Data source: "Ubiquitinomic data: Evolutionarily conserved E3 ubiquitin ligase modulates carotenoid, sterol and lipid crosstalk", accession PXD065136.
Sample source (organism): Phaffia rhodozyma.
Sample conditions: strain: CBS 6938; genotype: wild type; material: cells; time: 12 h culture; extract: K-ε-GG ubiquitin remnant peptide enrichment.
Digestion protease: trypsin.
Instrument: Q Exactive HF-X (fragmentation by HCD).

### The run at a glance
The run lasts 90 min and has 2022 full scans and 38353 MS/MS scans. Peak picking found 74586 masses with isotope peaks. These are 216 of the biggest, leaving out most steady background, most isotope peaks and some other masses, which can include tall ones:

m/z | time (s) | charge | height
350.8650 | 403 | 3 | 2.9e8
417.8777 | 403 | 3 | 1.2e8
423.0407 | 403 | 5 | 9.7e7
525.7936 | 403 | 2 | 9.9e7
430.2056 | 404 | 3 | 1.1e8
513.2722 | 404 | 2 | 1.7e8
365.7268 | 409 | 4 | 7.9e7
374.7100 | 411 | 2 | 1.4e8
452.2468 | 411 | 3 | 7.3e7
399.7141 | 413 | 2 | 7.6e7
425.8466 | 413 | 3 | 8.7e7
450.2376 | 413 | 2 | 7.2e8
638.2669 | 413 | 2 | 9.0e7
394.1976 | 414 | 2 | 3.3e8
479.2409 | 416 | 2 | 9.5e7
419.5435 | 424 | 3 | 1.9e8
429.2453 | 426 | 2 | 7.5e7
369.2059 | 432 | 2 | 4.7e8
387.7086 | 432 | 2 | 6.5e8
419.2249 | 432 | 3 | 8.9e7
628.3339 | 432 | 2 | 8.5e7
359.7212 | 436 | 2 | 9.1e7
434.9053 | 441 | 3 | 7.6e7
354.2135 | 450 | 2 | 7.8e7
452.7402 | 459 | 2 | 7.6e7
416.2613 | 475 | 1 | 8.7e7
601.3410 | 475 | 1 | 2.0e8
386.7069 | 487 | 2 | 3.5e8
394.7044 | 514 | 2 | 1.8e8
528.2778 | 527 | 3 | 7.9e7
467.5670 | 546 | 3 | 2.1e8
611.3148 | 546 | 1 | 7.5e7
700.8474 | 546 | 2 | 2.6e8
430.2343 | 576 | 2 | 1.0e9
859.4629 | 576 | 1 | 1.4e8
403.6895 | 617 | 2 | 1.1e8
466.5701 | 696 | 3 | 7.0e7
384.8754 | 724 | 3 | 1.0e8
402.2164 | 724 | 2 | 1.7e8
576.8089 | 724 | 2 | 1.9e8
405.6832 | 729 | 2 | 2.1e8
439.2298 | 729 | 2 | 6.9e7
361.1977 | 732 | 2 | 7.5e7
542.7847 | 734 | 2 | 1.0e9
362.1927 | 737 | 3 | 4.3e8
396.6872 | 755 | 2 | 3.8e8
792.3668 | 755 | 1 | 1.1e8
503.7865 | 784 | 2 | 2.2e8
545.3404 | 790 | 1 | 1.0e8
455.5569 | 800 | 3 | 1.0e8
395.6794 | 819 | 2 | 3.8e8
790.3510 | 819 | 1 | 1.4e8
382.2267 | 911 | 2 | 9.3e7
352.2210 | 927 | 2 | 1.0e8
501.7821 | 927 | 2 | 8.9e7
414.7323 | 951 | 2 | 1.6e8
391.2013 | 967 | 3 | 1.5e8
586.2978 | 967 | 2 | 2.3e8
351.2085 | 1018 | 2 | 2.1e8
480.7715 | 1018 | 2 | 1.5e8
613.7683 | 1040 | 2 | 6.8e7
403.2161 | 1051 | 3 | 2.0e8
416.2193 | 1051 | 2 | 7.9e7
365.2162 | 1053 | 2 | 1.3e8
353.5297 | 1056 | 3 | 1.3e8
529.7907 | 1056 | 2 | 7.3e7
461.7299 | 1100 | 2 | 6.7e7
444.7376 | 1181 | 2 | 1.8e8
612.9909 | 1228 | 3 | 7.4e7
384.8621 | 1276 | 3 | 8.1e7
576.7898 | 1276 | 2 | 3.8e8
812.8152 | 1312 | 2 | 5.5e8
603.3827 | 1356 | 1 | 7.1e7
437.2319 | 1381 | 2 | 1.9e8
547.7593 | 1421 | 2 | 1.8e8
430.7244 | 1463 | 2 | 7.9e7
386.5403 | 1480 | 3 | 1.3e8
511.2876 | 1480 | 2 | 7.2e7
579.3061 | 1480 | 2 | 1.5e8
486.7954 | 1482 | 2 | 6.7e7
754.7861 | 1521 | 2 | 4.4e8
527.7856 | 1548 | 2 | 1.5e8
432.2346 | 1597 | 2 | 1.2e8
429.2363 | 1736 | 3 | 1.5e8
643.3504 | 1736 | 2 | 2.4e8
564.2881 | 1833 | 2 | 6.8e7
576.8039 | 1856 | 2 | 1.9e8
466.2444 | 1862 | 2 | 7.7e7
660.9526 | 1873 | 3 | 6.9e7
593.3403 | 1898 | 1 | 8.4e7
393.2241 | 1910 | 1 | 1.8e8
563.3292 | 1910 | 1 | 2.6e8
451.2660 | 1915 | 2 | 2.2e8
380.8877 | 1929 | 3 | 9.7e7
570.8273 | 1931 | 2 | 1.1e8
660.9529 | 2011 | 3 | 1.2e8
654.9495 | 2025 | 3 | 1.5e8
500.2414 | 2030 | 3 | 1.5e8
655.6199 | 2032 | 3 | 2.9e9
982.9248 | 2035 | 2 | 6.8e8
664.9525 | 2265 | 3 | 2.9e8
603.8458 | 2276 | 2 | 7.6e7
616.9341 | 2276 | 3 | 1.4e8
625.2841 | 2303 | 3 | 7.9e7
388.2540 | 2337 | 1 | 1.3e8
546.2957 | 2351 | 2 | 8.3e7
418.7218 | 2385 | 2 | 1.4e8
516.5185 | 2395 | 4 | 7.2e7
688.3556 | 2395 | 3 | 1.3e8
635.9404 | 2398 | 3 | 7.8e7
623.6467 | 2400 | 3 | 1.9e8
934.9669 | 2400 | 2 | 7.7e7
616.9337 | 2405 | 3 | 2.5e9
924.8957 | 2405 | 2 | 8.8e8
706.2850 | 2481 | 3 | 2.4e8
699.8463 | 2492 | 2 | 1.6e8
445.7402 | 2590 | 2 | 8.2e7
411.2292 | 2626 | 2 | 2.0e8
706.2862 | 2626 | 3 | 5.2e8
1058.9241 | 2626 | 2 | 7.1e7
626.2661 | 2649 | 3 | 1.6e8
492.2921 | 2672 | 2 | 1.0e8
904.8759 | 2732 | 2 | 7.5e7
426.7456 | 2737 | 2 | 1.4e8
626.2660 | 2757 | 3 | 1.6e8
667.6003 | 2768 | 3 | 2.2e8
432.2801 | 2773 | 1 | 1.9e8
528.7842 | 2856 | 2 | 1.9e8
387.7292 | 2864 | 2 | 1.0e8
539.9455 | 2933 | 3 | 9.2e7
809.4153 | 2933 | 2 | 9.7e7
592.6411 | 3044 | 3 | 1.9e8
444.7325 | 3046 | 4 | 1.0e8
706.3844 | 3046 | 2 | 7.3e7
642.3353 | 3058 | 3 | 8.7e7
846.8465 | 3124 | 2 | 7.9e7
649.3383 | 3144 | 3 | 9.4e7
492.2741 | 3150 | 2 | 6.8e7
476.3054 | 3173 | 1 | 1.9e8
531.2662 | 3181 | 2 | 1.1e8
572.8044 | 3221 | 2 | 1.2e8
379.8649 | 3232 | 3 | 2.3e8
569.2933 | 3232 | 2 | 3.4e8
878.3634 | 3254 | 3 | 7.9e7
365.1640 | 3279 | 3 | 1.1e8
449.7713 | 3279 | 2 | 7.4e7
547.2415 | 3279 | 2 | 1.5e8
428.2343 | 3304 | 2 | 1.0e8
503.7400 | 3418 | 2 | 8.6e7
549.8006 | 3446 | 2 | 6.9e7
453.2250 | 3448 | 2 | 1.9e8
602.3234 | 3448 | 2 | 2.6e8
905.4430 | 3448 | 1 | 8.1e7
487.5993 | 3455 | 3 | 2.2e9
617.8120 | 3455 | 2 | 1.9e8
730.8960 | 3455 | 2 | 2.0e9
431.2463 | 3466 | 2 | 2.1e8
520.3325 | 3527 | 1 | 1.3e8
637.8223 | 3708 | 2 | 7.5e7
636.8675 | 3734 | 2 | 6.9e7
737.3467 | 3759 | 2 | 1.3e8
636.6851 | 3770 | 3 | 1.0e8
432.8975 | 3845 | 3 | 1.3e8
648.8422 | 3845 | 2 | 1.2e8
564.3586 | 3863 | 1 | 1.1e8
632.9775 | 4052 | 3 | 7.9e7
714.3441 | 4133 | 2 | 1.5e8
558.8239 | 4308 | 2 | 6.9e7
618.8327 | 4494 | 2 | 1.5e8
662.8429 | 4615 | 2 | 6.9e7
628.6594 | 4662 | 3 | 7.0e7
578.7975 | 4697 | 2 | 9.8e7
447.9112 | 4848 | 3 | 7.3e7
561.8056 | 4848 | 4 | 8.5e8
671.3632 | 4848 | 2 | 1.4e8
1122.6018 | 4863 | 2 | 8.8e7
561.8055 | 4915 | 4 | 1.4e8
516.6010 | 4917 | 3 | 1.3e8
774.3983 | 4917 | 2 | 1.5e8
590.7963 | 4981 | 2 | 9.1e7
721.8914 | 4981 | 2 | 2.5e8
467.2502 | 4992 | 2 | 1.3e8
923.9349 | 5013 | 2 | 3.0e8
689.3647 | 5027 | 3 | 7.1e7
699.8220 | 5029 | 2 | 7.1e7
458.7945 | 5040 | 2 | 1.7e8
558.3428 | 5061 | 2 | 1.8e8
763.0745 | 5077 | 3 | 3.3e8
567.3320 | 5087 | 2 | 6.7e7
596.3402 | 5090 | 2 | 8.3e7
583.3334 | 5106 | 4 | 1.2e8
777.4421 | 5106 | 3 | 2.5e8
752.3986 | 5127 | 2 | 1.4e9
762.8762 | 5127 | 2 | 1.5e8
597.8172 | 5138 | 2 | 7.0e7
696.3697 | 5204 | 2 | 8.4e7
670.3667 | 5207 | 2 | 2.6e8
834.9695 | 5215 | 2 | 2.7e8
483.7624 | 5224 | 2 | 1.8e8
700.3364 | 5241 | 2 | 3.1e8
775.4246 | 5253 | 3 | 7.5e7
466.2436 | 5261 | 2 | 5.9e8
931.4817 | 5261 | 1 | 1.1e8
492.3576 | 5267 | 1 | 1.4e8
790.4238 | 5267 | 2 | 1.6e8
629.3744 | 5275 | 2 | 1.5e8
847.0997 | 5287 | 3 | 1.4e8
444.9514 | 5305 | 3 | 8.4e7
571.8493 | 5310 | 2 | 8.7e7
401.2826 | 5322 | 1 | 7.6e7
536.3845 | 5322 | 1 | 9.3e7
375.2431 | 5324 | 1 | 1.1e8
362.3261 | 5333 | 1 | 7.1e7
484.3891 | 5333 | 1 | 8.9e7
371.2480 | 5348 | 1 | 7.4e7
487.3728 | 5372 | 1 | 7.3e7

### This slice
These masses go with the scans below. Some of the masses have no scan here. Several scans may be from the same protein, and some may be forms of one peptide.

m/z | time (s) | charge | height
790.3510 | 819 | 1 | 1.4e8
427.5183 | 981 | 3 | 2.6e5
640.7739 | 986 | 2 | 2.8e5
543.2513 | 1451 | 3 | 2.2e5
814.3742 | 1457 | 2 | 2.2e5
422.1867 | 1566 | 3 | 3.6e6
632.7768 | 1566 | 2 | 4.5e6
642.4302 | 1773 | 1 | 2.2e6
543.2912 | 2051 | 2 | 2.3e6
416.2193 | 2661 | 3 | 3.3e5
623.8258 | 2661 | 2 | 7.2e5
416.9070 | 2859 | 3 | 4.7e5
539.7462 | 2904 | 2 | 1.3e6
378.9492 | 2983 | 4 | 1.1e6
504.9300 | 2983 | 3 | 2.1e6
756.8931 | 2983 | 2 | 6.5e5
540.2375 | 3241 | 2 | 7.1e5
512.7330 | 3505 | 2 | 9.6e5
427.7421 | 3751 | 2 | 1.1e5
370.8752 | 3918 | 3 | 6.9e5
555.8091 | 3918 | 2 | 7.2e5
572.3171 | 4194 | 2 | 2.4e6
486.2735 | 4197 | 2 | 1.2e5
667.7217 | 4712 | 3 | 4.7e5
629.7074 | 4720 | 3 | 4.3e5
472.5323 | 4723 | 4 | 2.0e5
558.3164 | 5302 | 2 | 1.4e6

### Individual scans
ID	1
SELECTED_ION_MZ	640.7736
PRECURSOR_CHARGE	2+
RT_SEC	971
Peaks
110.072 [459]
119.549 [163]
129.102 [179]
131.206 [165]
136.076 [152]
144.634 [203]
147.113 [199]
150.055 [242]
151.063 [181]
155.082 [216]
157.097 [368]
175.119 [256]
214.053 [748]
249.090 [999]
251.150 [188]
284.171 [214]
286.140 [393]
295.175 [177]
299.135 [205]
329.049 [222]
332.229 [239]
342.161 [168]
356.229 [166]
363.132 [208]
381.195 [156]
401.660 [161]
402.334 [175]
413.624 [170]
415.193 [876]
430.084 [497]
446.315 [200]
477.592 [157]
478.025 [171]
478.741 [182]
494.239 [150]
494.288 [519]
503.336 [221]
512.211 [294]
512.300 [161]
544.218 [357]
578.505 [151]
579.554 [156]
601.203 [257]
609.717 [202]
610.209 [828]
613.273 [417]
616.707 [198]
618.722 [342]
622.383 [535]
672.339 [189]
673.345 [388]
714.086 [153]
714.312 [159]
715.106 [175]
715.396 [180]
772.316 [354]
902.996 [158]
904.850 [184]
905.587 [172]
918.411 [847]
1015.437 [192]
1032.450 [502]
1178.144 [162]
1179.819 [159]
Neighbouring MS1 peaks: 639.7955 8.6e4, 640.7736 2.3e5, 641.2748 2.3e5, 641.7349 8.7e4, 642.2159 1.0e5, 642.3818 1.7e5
Assigned peaks: y1 at 147.113; y2 at 284.171; y7 at 918.411; y8 at 1032.450; b2 at 249.090; b3 at 363.132; y1-H2O at 129.102; y8-NH3 at 1015.437; b3-CH4SO at 299.135; Imm-H at 110.072; Imm-Y at 136.076
Top hit: TM[+15.9949]NPNYMEHK
Est. probability: 90%
From: Pkinase-domain-containing protein (A0A0F7SEJ6, Phaffia rhodozyma)

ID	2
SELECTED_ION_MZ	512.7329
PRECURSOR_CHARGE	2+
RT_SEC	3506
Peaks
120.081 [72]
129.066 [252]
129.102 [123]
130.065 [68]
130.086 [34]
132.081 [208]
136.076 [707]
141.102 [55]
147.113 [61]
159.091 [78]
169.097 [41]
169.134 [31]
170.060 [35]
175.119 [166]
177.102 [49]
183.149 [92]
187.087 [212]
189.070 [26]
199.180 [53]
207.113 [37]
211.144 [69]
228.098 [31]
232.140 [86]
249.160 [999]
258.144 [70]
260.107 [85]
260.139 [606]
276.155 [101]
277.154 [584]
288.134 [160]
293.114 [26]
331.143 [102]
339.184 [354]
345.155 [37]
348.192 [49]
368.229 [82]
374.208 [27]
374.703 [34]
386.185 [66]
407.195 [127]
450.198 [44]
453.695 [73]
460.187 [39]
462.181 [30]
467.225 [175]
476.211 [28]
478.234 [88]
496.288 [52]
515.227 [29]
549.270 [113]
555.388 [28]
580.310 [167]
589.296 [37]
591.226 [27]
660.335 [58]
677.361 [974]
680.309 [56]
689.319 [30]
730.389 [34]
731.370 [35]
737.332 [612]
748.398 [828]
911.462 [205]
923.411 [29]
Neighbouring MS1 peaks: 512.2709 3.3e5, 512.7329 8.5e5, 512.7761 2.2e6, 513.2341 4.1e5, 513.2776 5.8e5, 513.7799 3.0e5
Assigned peaks: y1 at 147.113; y2 at 276.155; y3 at 407.195; y4 at 478.234; y5 at 549.270; y6 at 680.309; y7 at 737.332; y8 at 923.411; b2 at 288.134; b3 at 345.155; y1-H2O at 129.102; y1-NH3 at 130.086; y2-H2O at 258.144; y8-NH3 2+ at 453.695; a2 at 260.139; int(GMA) at 260.107; int(GMAA) at 331.143; Imm-W at 159.091
Top hit: TWGMAAMEK
Est. probability: 99%
From: Uncharacterized conserved protein (A0A0F7SHX7, Phaffia rhodozyma)
Looks chimeric with: LYAPLYER, 2+, precursor 512.78. Ions: y1 at 175.119; b2 at 277.154; b3 at 348.192; y3 at 467.225; y4 at 580.310; y5 at 677.361; y6 at 748.398; y7 at 911.462

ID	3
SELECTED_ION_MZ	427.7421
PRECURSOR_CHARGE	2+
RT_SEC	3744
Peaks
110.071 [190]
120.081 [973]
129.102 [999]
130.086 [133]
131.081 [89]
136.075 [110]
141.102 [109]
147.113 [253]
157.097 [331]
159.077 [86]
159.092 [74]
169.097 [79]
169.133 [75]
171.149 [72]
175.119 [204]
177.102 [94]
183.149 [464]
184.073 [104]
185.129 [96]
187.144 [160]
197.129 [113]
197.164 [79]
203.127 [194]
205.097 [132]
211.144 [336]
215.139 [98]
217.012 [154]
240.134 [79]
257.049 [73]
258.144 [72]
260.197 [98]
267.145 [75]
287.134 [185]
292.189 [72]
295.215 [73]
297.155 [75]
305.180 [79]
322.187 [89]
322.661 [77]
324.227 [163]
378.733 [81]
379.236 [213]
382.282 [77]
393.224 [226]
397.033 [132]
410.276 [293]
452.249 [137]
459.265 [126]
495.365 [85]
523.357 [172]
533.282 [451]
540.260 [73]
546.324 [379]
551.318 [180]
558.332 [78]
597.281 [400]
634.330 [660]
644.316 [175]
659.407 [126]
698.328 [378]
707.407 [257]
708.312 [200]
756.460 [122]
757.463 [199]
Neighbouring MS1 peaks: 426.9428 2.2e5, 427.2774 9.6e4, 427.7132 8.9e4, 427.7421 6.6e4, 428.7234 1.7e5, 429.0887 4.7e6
Assigned peaks: y1 at 147.113; y3 at 305.180; y4 at 452.249; y5 at 551.318; y7 at 707.407; b2 at 205.097; y1-H2O at 129.102; y1-NH3 at 130.086; a2 at 177.102; Imm-F at 120.081
Top hit: FGVVFSAK
Est. probability: 95%
From: Pkinase-domain-containing protein (A0A0F7SEJ6, Phaffia rhodozyma)

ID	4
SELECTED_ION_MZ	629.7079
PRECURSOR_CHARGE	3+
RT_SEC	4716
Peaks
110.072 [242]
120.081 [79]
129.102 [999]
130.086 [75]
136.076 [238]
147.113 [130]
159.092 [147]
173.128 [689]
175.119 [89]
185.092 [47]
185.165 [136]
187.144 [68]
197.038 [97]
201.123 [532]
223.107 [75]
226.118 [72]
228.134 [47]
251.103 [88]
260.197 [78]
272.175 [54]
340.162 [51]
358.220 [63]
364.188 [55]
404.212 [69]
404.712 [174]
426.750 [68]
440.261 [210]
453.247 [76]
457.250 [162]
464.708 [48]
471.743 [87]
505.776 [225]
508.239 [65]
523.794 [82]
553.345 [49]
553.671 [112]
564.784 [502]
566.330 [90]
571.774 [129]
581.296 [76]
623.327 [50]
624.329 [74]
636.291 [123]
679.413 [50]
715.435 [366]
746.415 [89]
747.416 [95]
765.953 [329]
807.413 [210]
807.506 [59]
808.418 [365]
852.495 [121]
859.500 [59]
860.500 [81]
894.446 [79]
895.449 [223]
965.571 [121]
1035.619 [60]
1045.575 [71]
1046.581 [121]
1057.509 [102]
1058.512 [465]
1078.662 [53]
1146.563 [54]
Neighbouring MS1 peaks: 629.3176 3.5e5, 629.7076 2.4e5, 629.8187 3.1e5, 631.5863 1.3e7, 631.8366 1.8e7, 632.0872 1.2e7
Assigned peaks: y1 at 147.113; y2 at 260.197; y7 at 715.435; y7 2+ at 358.220; y8 at 852.495; y8 2+ at 426.750; y9 at 965.571; y10 at 1078.662; y14 2+ at 765.953; y15 3+ at 553.671; b9 at 1035.619; y1-H2O at 129.102; y1-NH3 at 130.086; a2 at 201.123; int(PQN) at 340.162; int(PQNL) at 453.247; int(PQNLL) at 566.330; int(PQNLLI) at 679.413; Imm-H at 110.072
Top hit: DIKPQNLLIHPTTGVLK
Est. probability: 90%
From: Pkinase-domain-containing protein (A0A0F7SEJ6, Phaffia rhodozyma)
Looks chimeric with: TVYSPSPFGFR, 2+, precursor 629.32. Ions: y1 at 175.119; b3 at 364.188; y5 at 623.327; y7 at 807.413; y8 at 894.446; y9 at 1057.509

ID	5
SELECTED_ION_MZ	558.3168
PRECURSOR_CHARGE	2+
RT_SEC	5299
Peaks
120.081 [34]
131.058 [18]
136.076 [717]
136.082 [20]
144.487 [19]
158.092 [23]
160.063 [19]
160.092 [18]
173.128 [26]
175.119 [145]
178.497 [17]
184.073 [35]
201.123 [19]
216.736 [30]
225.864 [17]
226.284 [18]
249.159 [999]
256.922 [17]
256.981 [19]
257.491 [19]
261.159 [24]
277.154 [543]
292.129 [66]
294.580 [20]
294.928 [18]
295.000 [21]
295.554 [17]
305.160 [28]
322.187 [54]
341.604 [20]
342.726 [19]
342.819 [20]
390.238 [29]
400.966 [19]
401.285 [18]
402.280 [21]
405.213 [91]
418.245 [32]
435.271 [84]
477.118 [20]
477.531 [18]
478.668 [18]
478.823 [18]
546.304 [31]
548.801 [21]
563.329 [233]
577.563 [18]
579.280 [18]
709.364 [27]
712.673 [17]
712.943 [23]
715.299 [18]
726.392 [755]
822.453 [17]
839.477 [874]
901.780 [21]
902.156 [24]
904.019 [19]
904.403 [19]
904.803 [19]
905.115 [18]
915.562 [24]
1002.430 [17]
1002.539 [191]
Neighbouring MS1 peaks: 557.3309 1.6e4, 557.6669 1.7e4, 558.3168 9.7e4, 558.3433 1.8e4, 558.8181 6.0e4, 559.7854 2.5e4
Assigned peaks: y1 at 175.119; y2 at 322.187; y3 at 435.271; y4 at 563.329; y5 at 726.392; y6 at 839.477; y7 at 1002.539; b2 at 277.154; b3 at 390.238; y1-NH3 at 158.092; y2-NH3 at 305.160; y3-NH3 at 418.245; y4-NH3 at 546.304; y5-NH3 at 709.364; y6-NH3 at 822.453; a2 at 249.159; int(LF) at 261.159; int(YQ) at 292.129; int(IYQ) at 405.213; Imm-F at 120.081; Imm-Y at 136.076
Top hit: LYIYQLFR
Est. probability: 99%
From: Pkinase-domain-containing protein (A0A0F7SEJ6, Phaffia rhodozyma)

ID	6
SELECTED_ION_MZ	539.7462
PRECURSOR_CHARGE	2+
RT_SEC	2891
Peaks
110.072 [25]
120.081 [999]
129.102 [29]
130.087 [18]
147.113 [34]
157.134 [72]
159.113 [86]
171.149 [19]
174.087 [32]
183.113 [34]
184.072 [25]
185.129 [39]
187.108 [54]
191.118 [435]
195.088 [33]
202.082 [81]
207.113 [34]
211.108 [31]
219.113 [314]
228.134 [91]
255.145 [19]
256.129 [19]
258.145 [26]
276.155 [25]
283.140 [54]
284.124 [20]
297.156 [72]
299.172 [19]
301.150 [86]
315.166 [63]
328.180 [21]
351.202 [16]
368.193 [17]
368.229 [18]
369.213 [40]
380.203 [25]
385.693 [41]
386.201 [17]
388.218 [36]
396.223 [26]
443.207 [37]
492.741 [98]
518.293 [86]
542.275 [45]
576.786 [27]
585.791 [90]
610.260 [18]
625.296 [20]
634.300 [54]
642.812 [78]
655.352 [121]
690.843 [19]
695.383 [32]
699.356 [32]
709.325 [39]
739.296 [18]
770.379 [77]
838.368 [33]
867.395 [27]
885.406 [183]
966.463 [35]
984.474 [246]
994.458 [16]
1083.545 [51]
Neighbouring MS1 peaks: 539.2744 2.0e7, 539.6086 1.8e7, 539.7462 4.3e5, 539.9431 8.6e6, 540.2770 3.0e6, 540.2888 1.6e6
Assigned peaks: y1 at 147.113; y2 at 276.155; y1-H2O at 129.102; y1-NH3 at 130.087; y2-H2O at 258.145; y3-H2O at 315.166; a2 at 207.113; Imm-F at 120.081
Top hit: SFFYSNGEK
Est. probability: 85%
From: Pkinase-domain-containing protein (A0A0F7SEJ6, Phaffia rhodozyma)

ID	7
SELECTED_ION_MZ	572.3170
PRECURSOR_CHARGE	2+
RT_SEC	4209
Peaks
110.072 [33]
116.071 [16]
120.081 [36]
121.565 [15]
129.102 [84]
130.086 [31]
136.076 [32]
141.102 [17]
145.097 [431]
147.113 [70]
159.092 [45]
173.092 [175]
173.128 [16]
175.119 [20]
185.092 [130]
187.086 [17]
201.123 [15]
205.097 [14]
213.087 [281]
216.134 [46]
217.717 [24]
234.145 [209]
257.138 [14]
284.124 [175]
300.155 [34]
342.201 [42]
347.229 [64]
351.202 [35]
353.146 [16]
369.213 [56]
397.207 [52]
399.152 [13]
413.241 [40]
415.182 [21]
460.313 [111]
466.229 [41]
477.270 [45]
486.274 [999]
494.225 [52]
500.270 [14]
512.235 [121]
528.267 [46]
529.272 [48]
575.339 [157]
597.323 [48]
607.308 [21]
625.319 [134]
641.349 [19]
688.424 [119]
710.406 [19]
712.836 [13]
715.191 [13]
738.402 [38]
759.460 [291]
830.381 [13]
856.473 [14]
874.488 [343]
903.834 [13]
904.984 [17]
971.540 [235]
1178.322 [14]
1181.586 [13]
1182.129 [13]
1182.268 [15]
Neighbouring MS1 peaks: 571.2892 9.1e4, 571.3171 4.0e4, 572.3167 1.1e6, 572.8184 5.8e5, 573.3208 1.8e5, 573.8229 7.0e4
Assigned peaks: y1 at 147.113; y2 at 234.145; y3 at 347.229; y4 at 460.313; y5 at 575.339; y6 at 688.424; y7 at 759.460; y8 at 874.488; y9 at 971.540; y9 2+ at 486.274; b2 at 173.092; y1-H2O at 129.102; y1-NH3 at 130.086; y2-H2O at 216.134; y8-H2O at 856.473; y9-H2O 2+ at 477.270; a2 at 145.097; int(IS-CO) at 173.128; int(PD-CO) at 185.092; int(IS) at 201.123; int(PD) at 213.087; int(APD) at 284.124; int(DAI) at 300.155; int(IDL) at 342.201; int(PDAI) at 397.207; int(AIDL) at 413.241; int(DAID) at 415.182; int(PDAID) at 512.235; int(PDAIDL) at 625.319
Top hit: TAPDAIDLISK
Est. probability: 99%
From: Pkinase-domain-containing protein (A0A0F7SEJ6, Phaffia rhodozyma)

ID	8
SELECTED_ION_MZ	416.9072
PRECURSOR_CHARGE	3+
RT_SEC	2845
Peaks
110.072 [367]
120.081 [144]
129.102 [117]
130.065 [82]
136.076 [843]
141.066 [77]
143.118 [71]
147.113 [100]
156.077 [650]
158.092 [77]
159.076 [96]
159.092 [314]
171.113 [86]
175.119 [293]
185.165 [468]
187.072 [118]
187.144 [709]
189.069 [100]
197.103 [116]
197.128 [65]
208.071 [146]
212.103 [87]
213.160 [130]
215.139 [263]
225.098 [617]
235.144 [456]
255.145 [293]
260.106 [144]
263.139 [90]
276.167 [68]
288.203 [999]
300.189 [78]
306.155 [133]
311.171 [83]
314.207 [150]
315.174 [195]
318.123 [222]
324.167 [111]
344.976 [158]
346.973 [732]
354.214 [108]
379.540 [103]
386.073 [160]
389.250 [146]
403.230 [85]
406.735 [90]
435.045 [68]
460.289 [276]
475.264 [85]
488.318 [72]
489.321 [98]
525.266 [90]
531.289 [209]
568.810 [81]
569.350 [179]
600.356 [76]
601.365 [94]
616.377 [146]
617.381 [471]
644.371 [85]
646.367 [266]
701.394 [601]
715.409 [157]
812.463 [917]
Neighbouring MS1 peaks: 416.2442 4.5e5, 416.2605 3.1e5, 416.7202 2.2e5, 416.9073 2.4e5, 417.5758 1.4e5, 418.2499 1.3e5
Assigned peaks: y1 at 175.119; y2 at 288.203; y3 at 403.230; y5 at 601.365; y6 at 715.409; y7 at 812.463; y7 2+ at 406.735; y8 2+ at 475.264; b2 at 213.160; b3 at 300.189; y1-NH3 at 158.092; a2 at 185.165; int(VSH-H2O) at 306.155; int(PNV) at 311.171; int(VSH) at 324.167; int(PNVVD) at 525.266; Imm-H at 110.072
Top hit: LVSHPNVVDLR
Est. probability: 99%
From: Pkinase-domain-containing protein (A0A0F7SEJ6, Phaffia rhodozyma)

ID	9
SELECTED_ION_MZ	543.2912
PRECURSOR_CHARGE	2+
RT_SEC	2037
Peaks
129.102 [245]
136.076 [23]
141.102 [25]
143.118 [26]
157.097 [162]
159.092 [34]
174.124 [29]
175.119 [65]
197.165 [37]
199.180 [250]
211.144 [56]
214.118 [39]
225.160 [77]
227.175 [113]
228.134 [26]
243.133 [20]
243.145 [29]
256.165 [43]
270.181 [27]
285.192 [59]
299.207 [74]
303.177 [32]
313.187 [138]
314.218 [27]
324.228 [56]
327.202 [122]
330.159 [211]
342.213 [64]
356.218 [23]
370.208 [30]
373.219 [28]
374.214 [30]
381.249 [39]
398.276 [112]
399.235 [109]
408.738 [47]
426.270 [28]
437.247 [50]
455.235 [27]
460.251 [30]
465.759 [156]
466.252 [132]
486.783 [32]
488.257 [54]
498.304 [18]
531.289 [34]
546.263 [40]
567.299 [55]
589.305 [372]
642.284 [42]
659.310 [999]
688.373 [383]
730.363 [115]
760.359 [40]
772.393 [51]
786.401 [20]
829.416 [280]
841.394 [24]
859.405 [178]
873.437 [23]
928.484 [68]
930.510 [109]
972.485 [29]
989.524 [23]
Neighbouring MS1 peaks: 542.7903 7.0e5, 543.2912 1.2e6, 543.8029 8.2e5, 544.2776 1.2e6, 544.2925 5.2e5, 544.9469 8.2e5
Assigned peaks: y1 at 175.119; y4 at 466.252; y5 at 567.299; y6 at 730.363; y7 at 859.405; y8 at 972.485; b2 at 227.175; b3 at 356.218; y7-H2O at 841.394; a2 at 199.180; Imm-Y at 136.076
Top hit: LLEYTPGHR
Est. probability: 99%
From: Pkinase-domain-containing protein (A0A0F7SEJ6, Phaffia rhodozyma)

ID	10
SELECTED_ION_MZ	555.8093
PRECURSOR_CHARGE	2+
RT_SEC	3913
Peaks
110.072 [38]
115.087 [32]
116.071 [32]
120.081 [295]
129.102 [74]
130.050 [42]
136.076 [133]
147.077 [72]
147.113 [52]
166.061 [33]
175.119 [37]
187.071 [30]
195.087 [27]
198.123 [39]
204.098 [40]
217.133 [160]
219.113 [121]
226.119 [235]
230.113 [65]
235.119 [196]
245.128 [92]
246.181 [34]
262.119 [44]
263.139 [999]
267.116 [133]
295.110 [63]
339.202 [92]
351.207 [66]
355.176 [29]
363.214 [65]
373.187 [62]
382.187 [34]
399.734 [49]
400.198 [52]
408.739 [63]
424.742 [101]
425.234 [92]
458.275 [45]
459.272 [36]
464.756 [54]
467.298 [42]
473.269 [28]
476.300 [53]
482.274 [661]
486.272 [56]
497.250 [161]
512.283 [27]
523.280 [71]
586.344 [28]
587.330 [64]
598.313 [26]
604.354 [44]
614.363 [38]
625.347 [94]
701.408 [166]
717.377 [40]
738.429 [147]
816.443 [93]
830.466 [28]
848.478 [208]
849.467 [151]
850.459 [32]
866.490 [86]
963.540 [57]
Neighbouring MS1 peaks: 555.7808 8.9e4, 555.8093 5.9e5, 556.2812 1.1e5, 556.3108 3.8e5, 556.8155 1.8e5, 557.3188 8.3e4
Assigned peaks: y2 at 263.139; y3 at 400.198; y4 at 497.250; y5 at 625.347; y6 at 738.429; y7 at 866.490; y8 at 963.540; y8 2+ at 482.274; b2 at 245.128; b3 at 373.187; b4 at 486.272; b5 at 614.363; b7 at 848.478; b7 2+ at 424.742; b8 2+ at 473.269; y3-H2O at 382.187; y7-NH3 at 849.467; y7-NH3 2+ at 425.234; b3-H2O at 355.176; b7-H2O at 830.466; b8-NH3 2+ at 464.756; a2 at 217.133; a4 at 458.275; int(PQ-CO) at 198.123; int(PQ) at 226.119; int(PH) at 235.119; int(PQI) at 339.202; int(KPH) at 363.214; int(PQIK) at 467.298; int(IKPH) at 476.300; int(PQIKPH) at 701.408; Imm-H at 110.072; Imm-F at 120.081
Top hit: FPQIKPHPF
Est. probability: 99%
From: Pkinase-domain-containing protein (A0A0F7SEJ6, Phaffia rhodozyma)

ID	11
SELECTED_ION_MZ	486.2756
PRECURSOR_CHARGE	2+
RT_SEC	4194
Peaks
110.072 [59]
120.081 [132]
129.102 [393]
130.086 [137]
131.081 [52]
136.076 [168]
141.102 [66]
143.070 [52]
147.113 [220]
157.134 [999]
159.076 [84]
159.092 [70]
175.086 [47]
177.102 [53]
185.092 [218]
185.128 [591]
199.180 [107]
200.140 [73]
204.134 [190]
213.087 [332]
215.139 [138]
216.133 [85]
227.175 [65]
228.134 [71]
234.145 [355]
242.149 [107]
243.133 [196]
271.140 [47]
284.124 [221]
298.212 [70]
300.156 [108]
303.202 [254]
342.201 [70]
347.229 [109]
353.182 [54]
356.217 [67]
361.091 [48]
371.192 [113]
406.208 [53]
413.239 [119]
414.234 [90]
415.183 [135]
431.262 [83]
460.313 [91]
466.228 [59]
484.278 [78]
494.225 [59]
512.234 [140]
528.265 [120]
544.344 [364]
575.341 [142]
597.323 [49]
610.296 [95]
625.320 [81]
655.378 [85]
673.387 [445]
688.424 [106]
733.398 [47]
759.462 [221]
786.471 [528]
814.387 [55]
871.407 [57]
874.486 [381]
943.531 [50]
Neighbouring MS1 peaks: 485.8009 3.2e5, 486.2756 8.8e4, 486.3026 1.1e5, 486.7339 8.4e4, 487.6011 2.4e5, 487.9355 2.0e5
Against scan 7, this peptide measures about 172.08 Da lighter. The peaks in common include scan 7's y1, y2, y3, y4, y5, y6, y7 and y8.
Assigned peaks: y1 at 147.113; y2 at 234.145; y3 at 347.229; y4 at 460.313; y5 at 575.341; y6 at 688.424; y7 at 759.462; y8 at 874.486; b2 at 213.087; b3 at 284.124; b5 at 512.234; b6 at 625.320; y1-H2O at 129.102; y1-NH3 at 130.086; y2-H2O at 216.133; b5-H2O at 494.225; a2 at 185.092; a6 at 597.323; int(DAI) at 300.156; int(IDL) at 342.201; int(AIDL) at 413.239; int(DAID) at 415.183
Top hit: PDAIDLISK
Est. probability: 99%
From: Pkinase-domain-containing protein (A0A0F7SEJ6, Phaffia rhodozyma)

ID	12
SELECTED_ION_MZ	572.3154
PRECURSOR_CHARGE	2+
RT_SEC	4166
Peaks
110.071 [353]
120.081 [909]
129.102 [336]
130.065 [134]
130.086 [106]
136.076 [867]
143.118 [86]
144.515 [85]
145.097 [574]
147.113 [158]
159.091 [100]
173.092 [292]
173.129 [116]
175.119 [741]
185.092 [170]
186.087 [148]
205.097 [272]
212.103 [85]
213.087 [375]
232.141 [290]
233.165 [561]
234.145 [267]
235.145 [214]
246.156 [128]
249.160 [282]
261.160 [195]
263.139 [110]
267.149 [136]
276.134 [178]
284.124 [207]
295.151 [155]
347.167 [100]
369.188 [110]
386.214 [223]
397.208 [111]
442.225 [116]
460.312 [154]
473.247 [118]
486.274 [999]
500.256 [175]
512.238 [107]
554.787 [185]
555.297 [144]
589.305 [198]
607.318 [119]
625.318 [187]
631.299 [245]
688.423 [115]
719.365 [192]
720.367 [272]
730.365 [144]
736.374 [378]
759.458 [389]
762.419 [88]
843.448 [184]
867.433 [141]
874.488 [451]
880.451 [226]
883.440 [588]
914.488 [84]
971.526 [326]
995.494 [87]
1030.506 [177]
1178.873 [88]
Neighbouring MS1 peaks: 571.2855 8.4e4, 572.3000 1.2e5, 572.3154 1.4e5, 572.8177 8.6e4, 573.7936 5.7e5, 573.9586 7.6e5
Same precursor as scan 7. The peaks in common include that scan's b2, y1, y2, y4, y6, y7, y8 and y9 2+.
Assigned peaks: y1 at 147.113; y2 at 234.145; y4 at 460.312; y6 at 688.423; y7 at 759.458; y8 at 874.488; y9 2+ at 486.274; b2 at 173.092; y1-H2O at 129.102; y1-NH3 at 130.086; a2 at 145.097; int(APD) at 284.124; int(PDAI) at 397.208; int(PDAID) at 512.238; int(PDAIDL) at 625.318
Top hit: TAPDAIDLISK
Est. probability: 99%
From: Pkinase-domain-containing protein (A0A0F7SEJ6, Phaffia rhodozyma)

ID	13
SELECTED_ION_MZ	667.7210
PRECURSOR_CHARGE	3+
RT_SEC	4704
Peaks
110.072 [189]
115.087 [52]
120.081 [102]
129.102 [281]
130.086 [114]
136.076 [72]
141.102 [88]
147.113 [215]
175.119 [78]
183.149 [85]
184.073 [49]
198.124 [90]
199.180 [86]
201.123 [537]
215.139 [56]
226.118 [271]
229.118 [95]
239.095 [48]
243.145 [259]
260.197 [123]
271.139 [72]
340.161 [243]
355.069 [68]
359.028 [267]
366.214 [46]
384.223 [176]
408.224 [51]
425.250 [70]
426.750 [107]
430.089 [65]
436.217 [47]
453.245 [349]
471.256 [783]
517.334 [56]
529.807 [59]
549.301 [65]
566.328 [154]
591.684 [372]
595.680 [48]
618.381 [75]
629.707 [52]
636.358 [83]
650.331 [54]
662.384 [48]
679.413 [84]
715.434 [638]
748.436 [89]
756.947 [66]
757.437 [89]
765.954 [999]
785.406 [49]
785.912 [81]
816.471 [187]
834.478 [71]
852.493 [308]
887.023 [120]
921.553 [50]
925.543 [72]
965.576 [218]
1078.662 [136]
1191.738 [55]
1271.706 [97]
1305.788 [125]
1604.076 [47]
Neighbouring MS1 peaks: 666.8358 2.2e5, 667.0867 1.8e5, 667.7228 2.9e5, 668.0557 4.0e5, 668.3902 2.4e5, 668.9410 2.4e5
Compared with scan 4, the neutral mass is about 114.04 Da heavier. The peaks in common include that scan's y1, y2, y7, y8, y8 2+, y9, y10 and y14 2+. Shifted by that mass, divided by the ion's charge: that scan's y15 3+ to 591.684.
Assigned peaks: y1 at 147.113; y2 at 260.197; y5 at 517.334; y6 at 618.381; y7 at 715.434; y8 at 852.493; y8 2+ at 426.750; y9 at 965.576; y10 at 1078.662; y11 at 1191.738; y12 at 1305.788; y14 2+ at 765.954; y15 2+ at 887.023; y15 3+ at 591.684; b2 at 229.118; b3 at 471.256; y1-H2O at 129.102; y1-NH3 at 130.086; y8-H2O at 834.478; y14-H2O 2+ at 756.947; y14-NH3 2+ at 757.437; b3-H2O at 453.245; b9-H2O 2+ at 566.328; a2 at 201.123; int(PQ-CO) at 198.124; int(PQ) at 226.118; int(PQN) at 340.161; int(PQNLLI) at 679.413; Imm-H at 110.072
Top hit: DIK[+114.0429]PQNLLIHPTTGVLK
Est. probability: 99%
From: Pkinase-domain-containing protein (A0A0F7SEJ6, Phaffia rhodozyma)

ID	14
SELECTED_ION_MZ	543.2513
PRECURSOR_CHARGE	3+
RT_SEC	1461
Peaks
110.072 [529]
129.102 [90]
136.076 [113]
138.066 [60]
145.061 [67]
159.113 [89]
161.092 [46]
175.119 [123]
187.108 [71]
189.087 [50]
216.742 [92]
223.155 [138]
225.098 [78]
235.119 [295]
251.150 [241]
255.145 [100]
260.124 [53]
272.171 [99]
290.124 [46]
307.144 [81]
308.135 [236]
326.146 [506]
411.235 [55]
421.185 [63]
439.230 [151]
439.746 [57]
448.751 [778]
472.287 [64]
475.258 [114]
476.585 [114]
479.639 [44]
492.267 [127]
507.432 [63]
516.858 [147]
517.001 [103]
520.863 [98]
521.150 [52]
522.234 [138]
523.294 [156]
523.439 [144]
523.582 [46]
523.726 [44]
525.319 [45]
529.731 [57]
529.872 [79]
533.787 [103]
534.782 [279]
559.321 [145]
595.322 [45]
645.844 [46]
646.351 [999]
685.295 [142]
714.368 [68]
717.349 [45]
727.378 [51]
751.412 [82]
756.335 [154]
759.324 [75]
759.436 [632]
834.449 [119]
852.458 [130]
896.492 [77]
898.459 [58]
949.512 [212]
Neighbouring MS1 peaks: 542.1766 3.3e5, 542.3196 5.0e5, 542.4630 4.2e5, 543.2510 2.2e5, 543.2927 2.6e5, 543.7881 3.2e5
Assigned peaks: y2 at 307.144; y3 at 421.185; y4 at 522.234; y5 at 685.295; y6 at 756.335; b2 at 145.061; b6 at 759.324; y1-H2O at 129.102; Imm-Y at 136.076
Top hit: SGDQK[+114.0429]EIAYTNC[+57.0215]K
Est. probability: 90%
From: Pkinase-domain-containing protein (A0A0F7SEJ6, Phaffia rhodozyma)

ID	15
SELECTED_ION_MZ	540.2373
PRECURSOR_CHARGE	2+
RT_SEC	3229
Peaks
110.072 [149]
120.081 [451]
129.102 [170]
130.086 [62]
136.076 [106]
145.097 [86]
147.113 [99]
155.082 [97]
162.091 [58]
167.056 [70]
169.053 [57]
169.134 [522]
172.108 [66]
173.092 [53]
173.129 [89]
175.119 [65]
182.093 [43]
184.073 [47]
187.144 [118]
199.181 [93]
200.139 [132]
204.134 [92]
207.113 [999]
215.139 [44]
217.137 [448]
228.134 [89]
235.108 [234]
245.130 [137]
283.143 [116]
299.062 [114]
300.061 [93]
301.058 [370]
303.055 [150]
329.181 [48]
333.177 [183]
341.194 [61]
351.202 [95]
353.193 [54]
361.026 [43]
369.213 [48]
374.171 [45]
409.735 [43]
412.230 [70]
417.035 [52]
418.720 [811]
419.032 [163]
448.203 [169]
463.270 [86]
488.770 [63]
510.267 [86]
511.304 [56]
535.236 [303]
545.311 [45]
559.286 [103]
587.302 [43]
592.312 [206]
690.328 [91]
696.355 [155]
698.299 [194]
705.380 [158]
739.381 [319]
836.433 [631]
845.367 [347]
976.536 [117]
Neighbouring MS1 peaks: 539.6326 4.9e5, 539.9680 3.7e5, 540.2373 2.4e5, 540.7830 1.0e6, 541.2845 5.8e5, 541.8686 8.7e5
Assigned peaks: y1 at 147.113; y3 at 333.177; y4 at 448.203; y5 at 535.236; y6 at 698.299; y7 at 845.367; b2 at 235.108; y1-H2O at 129.102; y1-NH3 at 130.086; a2 at 207.113; Imm-F at 120.081; Imm-Y at 136.076
Top hit: SFFYSN[+0.9840]GEK
Est. probability: 99%
From: Pkinase-domain-containing protein (A0A0F7SEJ6, Phaffia rhodozyma)

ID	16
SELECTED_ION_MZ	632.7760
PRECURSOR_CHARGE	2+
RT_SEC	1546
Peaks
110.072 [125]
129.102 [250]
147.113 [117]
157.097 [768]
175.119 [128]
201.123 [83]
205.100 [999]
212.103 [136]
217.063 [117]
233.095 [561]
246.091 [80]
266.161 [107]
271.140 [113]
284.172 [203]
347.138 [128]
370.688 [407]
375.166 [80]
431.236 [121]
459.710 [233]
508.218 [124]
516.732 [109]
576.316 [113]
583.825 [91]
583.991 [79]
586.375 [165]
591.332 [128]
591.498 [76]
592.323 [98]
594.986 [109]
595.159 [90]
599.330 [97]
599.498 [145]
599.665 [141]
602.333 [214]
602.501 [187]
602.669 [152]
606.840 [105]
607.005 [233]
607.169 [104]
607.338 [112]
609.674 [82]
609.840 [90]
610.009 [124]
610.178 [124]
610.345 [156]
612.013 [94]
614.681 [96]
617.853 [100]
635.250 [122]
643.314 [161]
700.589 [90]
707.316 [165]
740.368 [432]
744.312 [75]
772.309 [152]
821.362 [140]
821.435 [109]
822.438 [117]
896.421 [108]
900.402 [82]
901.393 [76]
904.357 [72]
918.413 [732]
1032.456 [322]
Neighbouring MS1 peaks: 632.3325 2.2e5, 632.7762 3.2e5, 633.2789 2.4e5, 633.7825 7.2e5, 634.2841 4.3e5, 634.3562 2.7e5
Against scan 1, the neutral mass is about 16.00 Da lighter. Shared peaks include scan 1's y1, y2, y7 and y8. Shifted by that mass: that scan's b2 to 233.095, b3 to 347.138.
Assigned peaks: y1 at 147.113; y2 at 284.172; y5 at 707.316; y6 at 821.362; y7 at 918.413; y7 2+ at 459.710; y8 at 1032.456; y8 2+ at 516.732; b2 at 233.095; b3 at 347.138; y1-H2O at 129.102; y2-H2O at 266.161; y7-H2O at 900.402; y7-NH3 at 901.393; y8-NH3 2+ at 508.218; a2 at 205.100; int(PNY) at 375.166; int(PNYME) at 635.250; int(PNYMEH) at 772.309; Imm-H at 110.072
Top hit: TMNPNYMEHK
Est. probability: 99%
From: Pkinase-domain-containing protein (A0A0F7SEJ6, Phaffia rhodozyma)

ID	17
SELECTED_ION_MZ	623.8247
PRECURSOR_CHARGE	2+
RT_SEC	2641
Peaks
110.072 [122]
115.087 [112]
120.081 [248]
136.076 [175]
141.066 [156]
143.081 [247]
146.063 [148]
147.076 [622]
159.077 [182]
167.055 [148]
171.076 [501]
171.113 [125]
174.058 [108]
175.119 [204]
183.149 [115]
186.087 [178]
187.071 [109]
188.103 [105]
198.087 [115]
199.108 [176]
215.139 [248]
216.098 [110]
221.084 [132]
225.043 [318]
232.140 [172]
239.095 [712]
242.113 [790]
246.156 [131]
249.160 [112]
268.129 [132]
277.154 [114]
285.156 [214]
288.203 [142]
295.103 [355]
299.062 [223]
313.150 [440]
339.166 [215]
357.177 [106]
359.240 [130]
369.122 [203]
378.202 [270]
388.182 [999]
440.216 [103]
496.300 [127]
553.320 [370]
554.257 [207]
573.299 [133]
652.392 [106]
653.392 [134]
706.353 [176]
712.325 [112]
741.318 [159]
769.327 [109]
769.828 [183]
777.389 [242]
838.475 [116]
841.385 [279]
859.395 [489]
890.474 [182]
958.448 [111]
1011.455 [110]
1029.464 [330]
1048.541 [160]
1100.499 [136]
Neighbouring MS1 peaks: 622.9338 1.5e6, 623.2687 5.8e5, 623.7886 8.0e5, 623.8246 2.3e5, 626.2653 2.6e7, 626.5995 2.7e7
Assigned peaks: y6 at 706.353; y7 at 777.389; y8 at 890.474; y10 at 1048.541; y11 2+ at 573.299; b2 at 199.108; b4 at 357.177; b3-H2O at 268.129; b4-H2O at 339.166; a2 at 171.113; Imm-H at 110.072; Imm-F at 120.081
Top hit: TPSALASFSTHK
Est. probability: 90%
From: Uncharacterized conserved protein (A0A0F7SHX7, Phaffia rhodozyma)

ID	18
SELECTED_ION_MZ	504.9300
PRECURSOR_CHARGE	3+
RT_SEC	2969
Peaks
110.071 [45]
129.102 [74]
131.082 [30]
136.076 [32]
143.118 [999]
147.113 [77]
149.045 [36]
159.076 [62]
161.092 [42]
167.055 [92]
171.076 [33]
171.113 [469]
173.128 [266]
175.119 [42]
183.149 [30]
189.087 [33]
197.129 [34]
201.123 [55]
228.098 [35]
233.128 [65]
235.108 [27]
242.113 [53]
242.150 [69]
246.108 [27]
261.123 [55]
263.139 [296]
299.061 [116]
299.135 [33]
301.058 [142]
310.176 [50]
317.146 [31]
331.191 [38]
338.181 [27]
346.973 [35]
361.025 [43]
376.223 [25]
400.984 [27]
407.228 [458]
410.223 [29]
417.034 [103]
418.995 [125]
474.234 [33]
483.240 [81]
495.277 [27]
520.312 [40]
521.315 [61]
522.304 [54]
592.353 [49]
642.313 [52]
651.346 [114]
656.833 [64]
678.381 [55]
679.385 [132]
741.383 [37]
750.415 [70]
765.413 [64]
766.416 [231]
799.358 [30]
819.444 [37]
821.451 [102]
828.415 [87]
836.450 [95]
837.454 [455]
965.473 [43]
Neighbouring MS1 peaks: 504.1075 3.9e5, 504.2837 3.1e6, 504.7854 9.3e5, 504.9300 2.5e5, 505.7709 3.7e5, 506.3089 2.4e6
Assigned peaks: y1 at 175.119; y5 at 642.313; y6 at 741.383; y7 at 828.415; y8 at 965.473; y8 2+ at 483.240; y11 2+ at 656.833; b2 at 201.123; y3-NH3 2+ at 228.098; y8-H2O 2+ at 474.234; a2 at 173.128; Imm-H at 110.071; Imm-Y at 136.076
Top hit: SLAYIHSVGIC[+57.0215]HR
Est. probability: 90%
From: Pkinase-domain-containing protein (A0A0F7SEJ6, Phaffia rhodozyma)

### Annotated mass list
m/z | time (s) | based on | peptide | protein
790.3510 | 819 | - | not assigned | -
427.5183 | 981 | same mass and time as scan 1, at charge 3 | TM[+15.9949]NPNYMEHK | Pkinase-domain-containing protein (A0A0F7SEJ6)
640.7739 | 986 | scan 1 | TM[+15.9949]NPNYMEHK | Pkinase-domain-containing protein (A0A0F7SEJ6)
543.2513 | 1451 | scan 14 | SGDQK[+114.0429]EIAYTNC[+57.0215]K | Pkinase-domain-containing protein (A0A0F7SEJ6)
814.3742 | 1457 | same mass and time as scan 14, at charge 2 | SGDQK[+114.0429]EIAYTNC[+57.0215]K | Pkinase-domain-containing protein (A0A0F7SEJ6)
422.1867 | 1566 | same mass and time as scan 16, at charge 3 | TMNPNYMEHK | Pkinase-domain-containing protein (A0A0F7SEJ6)
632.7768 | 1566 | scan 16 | TMNPNYMEHK | Pkinase-domain-containing protein (A0A0F7SEJ6)
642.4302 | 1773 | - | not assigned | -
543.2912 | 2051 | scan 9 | LLEYTPGHR | Pkinase-domain-containing protein (A0A0F7SEJ6)
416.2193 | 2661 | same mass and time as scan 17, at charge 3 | TPSALASFSTHK | Uncharacterized conserved protein (A0A0F7SHX7)
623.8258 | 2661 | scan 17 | TPSALASFSTHK | Uncharacterized conserved protein (A0A0F7SHX7)
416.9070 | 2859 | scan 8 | LVSHPNVVDLR | Pkinase-domain-containing protein (A0A0F7SEJ6)
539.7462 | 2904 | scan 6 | SFFYSNGEK | Pkinase-domain-containing protein (A0A0F7SEJ6)
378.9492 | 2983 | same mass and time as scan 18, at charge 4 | SLAYIHSVGIC[+57.0215]HR | Pkinase-domain-containing protein (A0A0F7SEJ6)
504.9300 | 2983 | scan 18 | SLAYIHSVGIC[+57.0215]HR | Pkinase-domain-containing protein (A0A0F7SEJ6)
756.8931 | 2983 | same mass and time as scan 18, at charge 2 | SLAYIHSVGIC[+57.0215]HR | Pkinase-domain-containing protein (A0A0F7SEJ6)
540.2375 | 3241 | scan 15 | SFFYSN[+0.9840]GEK | Pkinase-domain-containing protein (A0A0F7SEJ6)
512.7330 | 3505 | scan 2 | TWGMAAMEK | Uncharacterized conserved protein (A0A0F7SHX7)
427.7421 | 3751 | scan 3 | FGVVFSAK | Pkinase-domain-containing protein (A0A0F7SEJ6)
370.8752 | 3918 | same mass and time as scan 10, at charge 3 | FPQIKPHPF | Pkinase-domain-containing protein (A0A0F7SEJ6)
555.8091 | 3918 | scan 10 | FPQIKPHPF | Pkinase-domain-containing protein (A0A0F7SEJ6)
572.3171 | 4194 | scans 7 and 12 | TAPDAIDLISK | Pkinase-domain-containing protein (A0A0F7SEJ6)
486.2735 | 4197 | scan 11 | PDAIDLISK | Pkinase-domain-containing protein (A0A0F7SEJ6)
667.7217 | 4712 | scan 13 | DIK[+114.0429]PQNLLIHPTTGVLK | Pkinase-domain-containing protein (A0A0F7SEJ6)
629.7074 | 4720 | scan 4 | DIKPQNLLIHPTTGVLK | Pkinase-domain-containing protein (A0A0F7SEJ6)
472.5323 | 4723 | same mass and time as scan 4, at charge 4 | DIKPQNLLIHPTTGVLK | Pkinase-domain-containing protein (A0A0F7SEJ6)
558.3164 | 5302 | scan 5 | LYIYQLFR | Pkinase-domain-containing protein (A0A0F7SEJ6)

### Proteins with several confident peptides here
- Scans 1, 3, 4, 5, 6, 7, 8, 9, 10, 11, 12, 13, 14, 15, 16 and 18: 12 peptides of Pkinase-domain-containing protein (A0A0F7SEJ6, Phaffia rhodozyma). These scans cover residues 31-43, 50-57, 99-118, 156-193, 279-297 and 305-324 of its 405 residues.
- Scans 2 and 17: 2 peptides of Uncharacterized conserved protein (A0A0F7SHX7, Phaffia rhodozyma). These scans cover residues 38-46 and 189-200 of its 540 residues.